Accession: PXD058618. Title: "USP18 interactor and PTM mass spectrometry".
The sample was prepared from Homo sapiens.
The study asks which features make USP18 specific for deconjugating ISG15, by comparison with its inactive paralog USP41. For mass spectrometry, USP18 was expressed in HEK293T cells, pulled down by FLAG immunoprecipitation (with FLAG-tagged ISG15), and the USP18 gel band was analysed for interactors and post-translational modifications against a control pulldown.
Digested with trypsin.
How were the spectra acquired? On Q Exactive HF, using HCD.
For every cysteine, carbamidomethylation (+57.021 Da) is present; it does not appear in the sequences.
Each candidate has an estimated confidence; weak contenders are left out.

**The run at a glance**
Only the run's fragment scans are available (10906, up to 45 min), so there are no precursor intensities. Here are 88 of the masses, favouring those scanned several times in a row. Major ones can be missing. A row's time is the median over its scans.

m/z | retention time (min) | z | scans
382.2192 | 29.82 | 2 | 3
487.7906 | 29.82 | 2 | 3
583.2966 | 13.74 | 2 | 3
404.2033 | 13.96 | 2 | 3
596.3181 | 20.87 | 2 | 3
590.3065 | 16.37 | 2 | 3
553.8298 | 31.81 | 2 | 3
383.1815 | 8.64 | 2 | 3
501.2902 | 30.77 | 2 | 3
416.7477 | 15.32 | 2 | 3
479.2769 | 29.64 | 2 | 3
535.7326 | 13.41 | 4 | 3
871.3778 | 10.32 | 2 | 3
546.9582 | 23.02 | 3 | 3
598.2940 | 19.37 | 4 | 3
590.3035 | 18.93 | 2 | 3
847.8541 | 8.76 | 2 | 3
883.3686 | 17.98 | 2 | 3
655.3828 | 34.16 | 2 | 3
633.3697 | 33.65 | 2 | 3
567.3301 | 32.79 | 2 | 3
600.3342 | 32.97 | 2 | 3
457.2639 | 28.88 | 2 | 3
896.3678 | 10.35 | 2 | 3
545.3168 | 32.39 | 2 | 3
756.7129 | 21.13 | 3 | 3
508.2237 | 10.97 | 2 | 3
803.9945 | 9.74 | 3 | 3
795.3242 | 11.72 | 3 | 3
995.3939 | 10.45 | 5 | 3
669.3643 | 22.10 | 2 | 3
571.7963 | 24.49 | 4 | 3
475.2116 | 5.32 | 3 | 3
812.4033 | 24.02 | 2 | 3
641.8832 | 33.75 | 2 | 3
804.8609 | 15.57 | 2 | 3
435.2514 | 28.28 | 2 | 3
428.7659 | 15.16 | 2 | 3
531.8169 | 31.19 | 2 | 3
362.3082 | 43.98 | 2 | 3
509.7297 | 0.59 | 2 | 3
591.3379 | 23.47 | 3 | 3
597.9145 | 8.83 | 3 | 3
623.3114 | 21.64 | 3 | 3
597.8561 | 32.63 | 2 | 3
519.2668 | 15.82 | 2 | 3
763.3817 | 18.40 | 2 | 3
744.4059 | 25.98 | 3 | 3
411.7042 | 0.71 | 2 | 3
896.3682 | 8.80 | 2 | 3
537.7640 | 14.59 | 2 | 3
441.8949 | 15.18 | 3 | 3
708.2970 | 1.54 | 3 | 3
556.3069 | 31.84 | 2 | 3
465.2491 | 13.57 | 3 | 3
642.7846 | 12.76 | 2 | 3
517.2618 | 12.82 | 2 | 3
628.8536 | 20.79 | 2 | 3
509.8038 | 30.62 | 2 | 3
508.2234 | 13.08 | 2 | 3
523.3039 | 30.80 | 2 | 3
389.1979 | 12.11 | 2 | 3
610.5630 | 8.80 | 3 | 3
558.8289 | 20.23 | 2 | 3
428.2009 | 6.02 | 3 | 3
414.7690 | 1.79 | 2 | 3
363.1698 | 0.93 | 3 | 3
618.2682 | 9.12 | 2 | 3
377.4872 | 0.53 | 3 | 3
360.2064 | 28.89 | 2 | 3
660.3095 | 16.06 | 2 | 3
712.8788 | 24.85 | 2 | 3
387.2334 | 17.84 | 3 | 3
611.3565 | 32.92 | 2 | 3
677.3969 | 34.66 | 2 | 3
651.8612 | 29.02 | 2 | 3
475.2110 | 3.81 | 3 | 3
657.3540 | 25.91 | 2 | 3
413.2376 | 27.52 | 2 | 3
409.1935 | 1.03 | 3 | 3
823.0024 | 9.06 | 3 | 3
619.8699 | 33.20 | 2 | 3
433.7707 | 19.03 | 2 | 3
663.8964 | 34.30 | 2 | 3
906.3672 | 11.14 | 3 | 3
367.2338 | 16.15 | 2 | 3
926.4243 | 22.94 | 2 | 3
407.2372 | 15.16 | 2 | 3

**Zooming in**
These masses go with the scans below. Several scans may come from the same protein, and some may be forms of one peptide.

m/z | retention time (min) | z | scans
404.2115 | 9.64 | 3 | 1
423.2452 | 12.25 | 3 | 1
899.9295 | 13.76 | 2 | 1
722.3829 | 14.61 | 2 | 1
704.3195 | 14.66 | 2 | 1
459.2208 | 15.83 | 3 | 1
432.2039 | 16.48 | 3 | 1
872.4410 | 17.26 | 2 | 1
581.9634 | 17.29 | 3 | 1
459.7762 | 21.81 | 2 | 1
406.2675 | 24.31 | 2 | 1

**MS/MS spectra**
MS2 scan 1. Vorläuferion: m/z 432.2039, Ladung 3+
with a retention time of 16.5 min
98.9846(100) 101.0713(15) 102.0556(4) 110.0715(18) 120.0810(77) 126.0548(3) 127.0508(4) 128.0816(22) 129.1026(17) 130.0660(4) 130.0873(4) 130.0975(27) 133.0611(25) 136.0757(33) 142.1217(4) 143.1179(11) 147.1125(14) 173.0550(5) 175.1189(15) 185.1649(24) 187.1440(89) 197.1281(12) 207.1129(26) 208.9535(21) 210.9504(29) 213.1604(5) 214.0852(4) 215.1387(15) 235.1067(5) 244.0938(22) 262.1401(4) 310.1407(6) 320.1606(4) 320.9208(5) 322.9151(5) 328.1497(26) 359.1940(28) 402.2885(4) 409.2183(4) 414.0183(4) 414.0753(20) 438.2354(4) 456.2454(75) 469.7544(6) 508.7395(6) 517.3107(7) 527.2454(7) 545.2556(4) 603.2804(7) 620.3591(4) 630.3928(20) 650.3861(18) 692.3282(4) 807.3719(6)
Potential peptides:
  TLGDTGFM(ox)PPDK (prob. 0.99)
From: Serine/threonine-protein phosphatase PGAM5, mitochondrial (PGAM5, Q96HS1)
Fragment ions: immonium F 120.0810 | y1-H2O 129.1026 | y1-NH3 130.0873 | y1 147.1125 | a2 187.1440 | b2-H2O 197.1281 | b2 215.1387 | y2 262.1401 | internal-PPD 310.1407 | y3 359.1940 | y4-H2O 438.2354 | y4 456.2454 | b6-H2O 527.2454 | b6 545.2556 | y5 603.2804 | b7 692.3282 | y7 807.3719

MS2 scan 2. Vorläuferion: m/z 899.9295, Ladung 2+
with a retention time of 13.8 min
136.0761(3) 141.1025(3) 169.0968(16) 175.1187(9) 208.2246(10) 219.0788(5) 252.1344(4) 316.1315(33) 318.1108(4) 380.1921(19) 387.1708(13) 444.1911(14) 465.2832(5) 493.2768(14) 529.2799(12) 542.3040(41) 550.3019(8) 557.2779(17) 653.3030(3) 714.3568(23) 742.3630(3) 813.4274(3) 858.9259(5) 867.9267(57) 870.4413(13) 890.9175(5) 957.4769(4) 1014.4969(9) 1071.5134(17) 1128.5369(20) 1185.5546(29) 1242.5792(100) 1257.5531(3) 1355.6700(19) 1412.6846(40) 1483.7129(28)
Potential peptides:
  PAM(ox)AGLGGGGGSGVGDGGGPVR (prob. 0.99)
From: BTB/POZ domain-containing protein KCTD2 (KCTD2, Q14681)
Fragment ions: a2 141.1025 | b2 169.0968 | y1 175.1187 | internal-AM(ox) 219.0788 | b3-CH4SO 252.1344 | b3 316.1315 | b5-CH4SO 380.1921 | b4 387.1708 | b5 444.1911 | b6-CH4SO 493.2768 | a6 529.2799 | y6 542.3040 | b6 557.2779 | b8-H2O 653.3030 | y8 714.3568 | y19++ 742.3630 | y9 813.4274 | p-CH4SO++ 867.9267 | y10 870.4413 | p-H2O++ 890.9175 | y11 957.4769 | y12 1014.4969 | y13 1071.5134 | y14 1128.5369 | y15 1185.5546 | y16 1242.5792 | b16 1257.5531 | y17 1355.6700 | y18 1412.6846 | y19 1483.7129

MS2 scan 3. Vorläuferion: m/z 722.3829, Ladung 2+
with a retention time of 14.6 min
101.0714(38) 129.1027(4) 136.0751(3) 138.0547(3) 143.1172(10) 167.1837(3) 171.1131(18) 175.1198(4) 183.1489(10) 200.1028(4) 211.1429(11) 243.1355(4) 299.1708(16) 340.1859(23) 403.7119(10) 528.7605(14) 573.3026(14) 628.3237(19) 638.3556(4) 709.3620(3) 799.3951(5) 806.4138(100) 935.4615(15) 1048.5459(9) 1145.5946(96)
Potential peptides:
  VAQPLEPGPGPPER (prob. 0.99)
From: BTB/POZ domain-containing protein KCTD2 (KCTD2, Q14681)
Fragment ions: immonium Q 101.0714 | a2 143.1172 | b2 171.1131 | y1 175.1198 | internal-PL-CO 183.1489 | internal-AQ 200.1028 | internal-PL 211.1429 | internal-LE 243.1355 | b3 299.1708 | internal-PLE 340.1859 | y8++ 403.7119 | y11++ 573.3026 | y12-H2O++ 628.3237 | b6 638.3556 | y7 709.3620 | y8 806.4138 | y9 935.4615 | y10 1048.5459 | y11 1145.5946

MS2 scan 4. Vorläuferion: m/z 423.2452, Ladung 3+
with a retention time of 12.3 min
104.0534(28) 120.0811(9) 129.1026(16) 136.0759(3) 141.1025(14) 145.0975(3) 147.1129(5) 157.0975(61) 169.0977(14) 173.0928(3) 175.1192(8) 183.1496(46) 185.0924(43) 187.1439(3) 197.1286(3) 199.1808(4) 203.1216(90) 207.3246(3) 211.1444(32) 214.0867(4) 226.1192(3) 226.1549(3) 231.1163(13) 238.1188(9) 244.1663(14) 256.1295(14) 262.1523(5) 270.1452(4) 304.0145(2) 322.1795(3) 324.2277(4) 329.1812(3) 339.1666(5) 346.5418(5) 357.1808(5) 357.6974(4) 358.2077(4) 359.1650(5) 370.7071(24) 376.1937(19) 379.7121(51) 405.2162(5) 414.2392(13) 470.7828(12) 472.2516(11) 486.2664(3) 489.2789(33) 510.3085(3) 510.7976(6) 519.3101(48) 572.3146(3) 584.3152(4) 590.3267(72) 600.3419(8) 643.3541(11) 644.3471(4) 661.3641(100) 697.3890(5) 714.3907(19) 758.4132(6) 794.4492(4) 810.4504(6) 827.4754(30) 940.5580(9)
Potential peptides:
  MVPLLNKNNPK (prob. 0.99)
From: Junction plakoglobin (JUP, P14923)
Fragment ions: immonium M 104.0534 | y1-H2O 129.1026 | y1 147.1129 | a2 203.1216 | y2-H2O 226.1549 | b2 231.1163 | y2 244.1663 | internal-PLL 324.2277 | y9+++ 346.5418 | y6++ 357.6974 | y3 358.2077 | y7++ 414.2392 | y8++ 470.7828 | y4 472.2516 | y9-NH3++ 510.7976 | y9++ 519.3101 | y5 600.3419 | y6 714.3907 | y7-NH3 810.4504 | y7 827.4754 | y8 940.5580

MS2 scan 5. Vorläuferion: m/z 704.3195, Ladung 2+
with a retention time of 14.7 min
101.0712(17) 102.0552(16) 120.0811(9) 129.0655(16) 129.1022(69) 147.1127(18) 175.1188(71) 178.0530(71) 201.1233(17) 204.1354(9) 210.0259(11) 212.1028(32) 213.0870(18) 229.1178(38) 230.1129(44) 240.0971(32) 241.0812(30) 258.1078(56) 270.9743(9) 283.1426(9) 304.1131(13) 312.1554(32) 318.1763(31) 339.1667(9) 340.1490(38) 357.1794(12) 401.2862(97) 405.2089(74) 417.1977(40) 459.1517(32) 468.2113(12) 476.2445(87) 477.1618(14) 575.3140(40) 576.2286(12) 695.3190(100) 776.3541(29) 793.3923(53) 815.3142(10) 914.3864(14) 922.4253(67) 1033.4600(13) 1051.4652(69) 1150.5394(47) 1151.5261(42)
Potential peptides:
  QEVEEW(diox)VASGNK (prob. 0.90)
From: Bifunctional methylenetetrahydrofolate dehydrogenase/cyclohydrolase, mitochondrial (MTHFD2, P13995)
Fragment ions: a1 101.0712 | immonium E 102.0552 | y1-H2O 129.1022 | y1 147.1127 | internal-EV-CO 201.1233 | internal-EV 229.1178 | a2 230.1129 | b2-H2O 240.0971 | b2-NH3 241.0812 | b2 258.1078 | y3 318.1763 | b3-H2O 339.1667 | b3-NH3 340.1490 | b3 357.1794 | y4 405.2089 | internal-EEW(diox)-H2O 459.1517 | b4-H2O 468.2113 | y5 476.2445 | internal-EEW(diox) 477.1618 | y6 575.3140 | internal-VEEW(diox) 576.2286 | p-H2O++ 695.3190 | y7-NH3 776.3541 | b6-H2O 815.3142 | b7-H2O 914.3864 | y8 922.4253 | y9-H2O 1033.4600 | y9 1051.4652 | y10 1150.5394

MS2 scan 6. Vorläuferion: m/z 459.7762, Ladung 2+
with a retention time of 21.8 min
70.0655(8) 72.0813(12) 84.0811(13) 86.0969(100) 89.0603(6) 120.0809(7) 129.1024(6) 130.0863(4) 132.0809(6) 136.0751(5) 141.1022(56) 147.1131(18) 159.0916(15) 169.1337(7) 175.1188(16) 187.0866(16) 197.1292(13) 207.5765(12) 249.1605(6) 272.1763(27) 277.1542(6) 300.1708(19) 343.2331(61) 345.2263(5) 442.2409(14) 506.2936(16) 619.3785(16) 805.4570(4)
Potential peptides:
  LWIYPVK (prob. 0.98)
From: Mitochondrial amidoxime-reducing component 1 (MTARC1, Q5VT66) (or a close relative)
Fragment ions: immonium P 70.0655 | immonium V 72.0813 | immonium K-NH3 84.0811 | immonium L/I 86.0969 | y1-H2O 129.1024 | y1-NH3 130.0863 | immonium Y 136.0751 | y1 147.1131 | immonium W 159.0916 | internal-PV-CO 169.1337 | internal-PV 197.1292 | internal-IY-CO 249.1605 | a2 272.1763 | internal-IY 277.1542 | b2 300.1708 | y3 343.2331 | y4 506.2936 | y5 619.3785 | y6 805.4570

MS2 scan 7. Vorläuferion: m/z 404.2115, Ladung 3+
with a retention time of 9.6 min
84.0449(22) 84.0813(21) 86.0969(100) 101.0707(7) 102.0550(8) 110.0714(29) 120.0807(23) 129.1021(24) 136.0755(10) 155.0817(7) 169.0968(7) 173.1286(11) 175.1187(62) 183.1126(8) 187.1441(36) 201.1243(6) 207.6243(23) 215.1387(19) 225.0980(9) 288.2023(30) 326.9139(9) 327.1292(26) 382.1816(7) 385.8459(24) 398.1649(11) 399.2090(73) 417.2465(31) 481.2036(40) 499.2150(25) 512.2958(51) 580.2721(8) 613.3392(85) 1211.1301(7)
Potential peptides:
  PGGDATVTISHR (prob. 0.99)
From: Bifunctional methylenetetrahydrofolate dehydrogenase/cyclohydrolase, mitochondrial (MTHFD2, P13995)
Fragment ions: immonium L/I 86.0969 | immonium H 110.0714 | b2 155.0817 | internal-TV-CO 173.1286 | y1 175.1187 | internal-TV-H2O 183.1126 | internal-TI-CO 187.1441 | internal-TV 201.1243 | internal-TI 215.1387 | internal-SH 225.0980 | b4 327.1292 | y3-NH3 382.1816 | b5 398.1649 | y3 399.2090 | b6-H2O 481.2036 | b6 499.2150 | y4 512.2958 | b7-H2O 580.2721 | y5 613.3392

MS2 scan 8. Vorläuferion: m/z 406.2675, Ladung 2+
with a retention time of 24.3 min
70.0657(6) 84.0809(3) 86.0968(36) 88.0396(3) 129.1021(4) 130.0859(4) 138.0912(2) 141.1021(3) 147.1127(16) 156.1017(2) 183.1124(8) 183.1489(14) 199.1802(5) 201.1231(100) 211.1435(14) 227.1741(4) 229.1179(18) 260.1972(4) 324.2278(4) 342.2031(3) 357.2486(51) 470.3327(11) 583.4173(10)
Potential peptides:
  DLLLPIK (prob. 0.95)
From: Mitochondrial amidoxime-reducing component 1 (MTARC1, Q5VT66)
Fragment ions: immonium P 70.0657 | immonium K-NH3 84.0809 | immonium L/I 86.0968 | a1 88.0396 | y1-H2O 129.1021 | y1-NH3 130.0859 | y1 147.1127 | internal-LP-CO 183.1489 | internal-LL-CO 199.1802 | a2 201.1231 | internal-LP 211.1435 | internal-LL 227.1741 | b2 229.1179 | y2 260.1972 | internal-LLP 324.2278 | b3 342.2031 | y3 357.2486 | y4 470.3327 | y5 583.4173

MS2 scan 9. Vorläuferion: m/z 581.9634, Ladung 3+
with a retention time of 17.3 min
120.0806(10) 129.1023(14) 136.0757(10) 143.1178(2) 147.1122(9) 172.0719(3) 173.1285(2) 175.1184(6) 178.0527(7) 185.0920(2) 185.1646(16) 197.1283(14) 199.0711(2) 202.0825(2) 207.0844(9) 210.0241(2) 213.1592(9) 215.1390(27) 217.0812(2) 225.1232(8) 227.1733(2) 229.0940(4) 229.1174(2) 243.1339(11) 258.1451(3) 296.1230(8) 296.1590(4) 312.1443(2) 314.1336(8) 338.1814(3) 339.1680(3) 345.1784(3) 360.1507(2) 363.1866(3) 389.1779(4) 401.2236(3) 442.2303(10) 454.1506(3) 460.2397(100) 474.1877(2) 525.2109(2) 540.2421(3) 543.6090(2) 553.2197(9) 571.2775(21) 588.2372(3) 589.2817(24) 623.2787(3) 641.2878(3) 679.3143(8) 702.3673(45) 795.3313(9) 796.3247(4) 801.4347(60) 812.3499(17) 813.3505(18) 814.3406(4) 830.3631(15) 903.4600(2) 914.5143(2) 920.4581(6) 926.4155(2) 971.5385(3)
Potential peptides:
  ELNNSTNGIVIEPSEK (prob. 0.99)
From: BTB/POZ domain-containing protein KCTD2 (KCTD2, Q14681)
Fragment ions: y1-H2O 129.1023 | y1 147.1122 | internal-NG 172.0719 | internal-PS 185.0920 | internal-IV-CO 185.1646 | internal-SE-H2O 199.0711 | internal-NS 202.0825 | internal-IV 213.1592 | a2 215.1390 | internal-SE 217.0812 | b2-H2O 225.1232 | internal-NN 229.0940 | b2 243.1339 | y2-H2O 258.1451 | internal-EPS-H2O 296.1230 | internal-EPS 314.1336 | b3-H2O 339.1680 | y3-H2O 345.1784 | internal-STNG 360.1507 | y3 363.1866 | y7++ 401.2236 | y4-H2O 442.2303 | y4 460.2397 | b5-H2O 540.2421 | y5-H2O 571.2775 | y5 589.2817 | b6-H2O 641.2878 | y6 702.3673 | y7 801.4347 | b8-H2O 812.3499 | b8 830.3631 | y8 914.5143 | b9-NH3 926.4155 | y9 971.5385

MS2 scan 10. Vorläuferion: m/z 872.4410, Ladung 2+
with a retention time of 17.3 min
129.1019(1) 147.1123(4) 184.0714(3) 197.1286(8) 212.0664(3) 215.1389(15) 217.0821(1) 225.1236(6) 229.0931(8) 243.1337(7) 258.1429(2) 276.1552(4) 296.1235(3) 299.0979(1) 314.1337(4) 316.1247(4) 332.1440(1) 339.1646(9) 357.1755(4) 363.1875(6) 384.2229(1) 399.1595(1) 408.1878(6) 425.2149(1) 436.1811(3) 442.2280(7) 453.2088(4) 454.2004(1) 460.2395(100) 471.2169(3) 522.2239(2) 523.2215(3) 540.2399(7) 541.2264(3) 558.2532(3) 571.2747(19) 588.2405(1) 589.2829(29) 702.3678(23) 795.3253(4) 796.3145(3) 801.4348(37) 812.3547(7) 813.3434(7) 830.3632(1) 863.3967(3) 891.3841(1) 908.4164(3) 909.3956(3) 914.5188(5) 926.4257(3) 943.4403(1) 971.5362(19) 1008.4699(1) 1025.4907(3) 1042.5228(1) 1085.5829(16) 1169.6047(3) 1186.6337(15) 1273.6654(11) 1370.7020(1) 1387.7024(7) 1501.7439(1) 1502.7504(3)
Same neutral mass as scan 9, at another charge and at about the same time. Shared peaks include that scan's y1, y3, y4, y5, y6, y7, y8 and y9.
Potential peptides:
  ELNNSTNGIVIEPSEK (prob. 0.99)
From: BTB/POZ domain-containing protein KCTD2 (KCTD2, Q14681)
Fragment ions: y1-H2O 129.1019 | y1 147.1123 | a2 215.1389 | internal-SE 217.0821 | b2-H2O 225.1236 | internal-NN 229.0931 | b2 243.1337 | y2-H2O 258.1429 | y2 276.1552 | internal-EPS-H2O 296.1235 | internal-EPS 314.1337 | internal-NNS 316.1247 | b3-H2O 339.1646 | b3 357.1755 | y3 363.1875 | internal-NGIV 384.2229 | y4-H2O 442.2280 | b4-H2O 453.2088 | y4 460.2395 | b4 471.2169 | b5-H2O 540.2399 | b5-NH3 541.2264 | b5 558.2532 | y5-H2O 571.2747 | y5 589.2829 | y6 702.3678 | y7 801.4348 | b8-H2O 812.3547 | b8-NH3 813.3434 | b8 830.3632 | y8 914.5188 | b9-NH3 926.4257 | b9 943.4403 | y9 971.5362 | b10-NH3 1025.4907 | b10 1042.5228 | y10 1085.5829 | y11-NH3 1169.6047 | y11 1186.6337 | y12 1273.6654 | y13 1387.7024 | y14 1501.7439

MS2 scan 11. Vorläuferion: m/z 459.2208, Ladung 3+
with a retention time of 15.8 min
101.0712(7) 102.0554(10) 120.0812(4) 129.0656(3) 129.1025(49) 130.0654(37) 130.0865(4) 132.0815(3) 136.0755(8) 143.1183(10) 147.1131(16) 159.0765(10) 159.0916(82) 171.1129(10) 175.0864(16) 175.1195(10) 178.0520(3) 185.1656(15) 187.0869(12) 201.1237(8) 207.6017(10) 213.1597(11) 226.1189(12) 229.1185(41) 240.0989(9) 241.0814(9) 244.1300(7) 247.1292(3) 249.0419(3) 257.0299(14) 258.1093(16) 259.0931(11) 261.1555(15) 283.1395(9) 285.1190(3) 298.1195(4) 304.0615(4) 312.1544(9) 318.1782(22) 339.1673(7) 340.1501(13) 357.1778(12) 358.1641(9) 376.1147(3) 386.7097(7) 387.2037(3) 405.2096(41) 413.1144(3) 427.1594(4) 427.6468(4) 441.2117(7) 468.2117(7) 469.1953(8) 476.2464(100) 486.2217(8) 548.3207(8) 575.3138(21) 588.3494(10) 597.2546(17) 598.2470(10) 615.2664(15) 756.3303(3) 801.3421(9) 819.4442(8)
Against scan 5, this peptide measures about 31.98 Da lighter. The peaks in common include scan 5's b2, b3, y1, y3, y4, y5 and y6.
Potential peptides:
  QEVEEWVASGNK (prob. 0.99)
From: Bifunctional methylenetetrahydrofolate dehydrogenase/cyclohydrolase, mitochondrial (MTHFD2, P13995)
Fragment ions: a1 101.0712 | immonium E 102.0554 | y1-H2O 129.1025 | y1-NH3 130.0865 | internal-VA-CO 143.1183 | y1 147.1131 | internal-AS 159.0765 | immonium W 159.0916 | internal-VA 171.1129 | internal-EV-CO 201.1237 | internal-EV 229.1185 | b2-H2O 240.0989 | b2-NH3 241.0814 | y2-NH3 244.1300 | b2 258.1093 | internal-EE 259.0931 | y2 261.1555 | y3 318.1782 | b3-H2O 339.1673 | b3-NH3 340.1501 | b3 357.1778 | internal-EVE 358.1641 | y4-H2O 387.2037 | y4 405.2096 | b4-H2O 468.2117 | b4-NH3 469.1953 | y5 476.2464 | b4 486.2217 | y6 575.3138 | b5-H2O 597.2546 | b5 615.2664 | b6 801.3421

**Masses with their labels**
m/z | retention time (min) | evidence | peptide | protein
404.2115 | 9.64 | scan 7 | PGGDATVTISHR | MTHFD2
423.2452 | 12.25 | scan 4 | MVPLLNKNNPK | JUP
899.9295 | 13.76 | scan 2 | PAM(ox)AGLGGGGGSGVGDGGGPVR | KCTD2
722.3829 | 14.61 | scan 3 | VAQPLEPGPGPPER | KCTD2
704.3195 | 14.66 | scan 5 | QEVEEW(diox)VASGNK | MTHFD2
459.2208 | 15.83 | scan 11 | QEVEEWVASGNK | MTHFD2
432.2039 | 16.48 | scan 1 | TLGDTGFM(ox)PPDK | PGAM5
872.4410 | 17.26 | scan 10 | ELNNSTNGIVIEPSEK | KCTD2
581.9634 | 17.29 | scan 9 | ELNNSTNGIVIEPSEK | KCTD2
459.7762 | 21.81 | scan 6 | LWIYPVK | MTARC1 (or a close relative)
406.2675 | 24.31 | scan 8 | DLLLPIK | MTARC1

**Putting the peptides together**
- Scans 2, 3, 9 and 10: 3 peptides of BTB/POZ domain-containing protein KCTD2 (KCTD2, Q14681). These scans cover residues 8-29, 51-64 and 237-252 of its 263 residues.
- Scans 5, 7 and 11: 2 peptides of Bifunctional methylenetetrahydrofolate dehydrogenase/cyclohydrolase, mitochondrial (MTHFD2, P13995). These scans cover residues 55-66 and 222-233 of its 350 residues.
- Scans 6 and 8: 2 peptides of Mitochondrial amidoxime-reducing component 1 (MTARC1, Q5VT66). These scans cover residues 61-67 and 133-139 of its 337 residues. 1 of the peptides could also come from a close relative.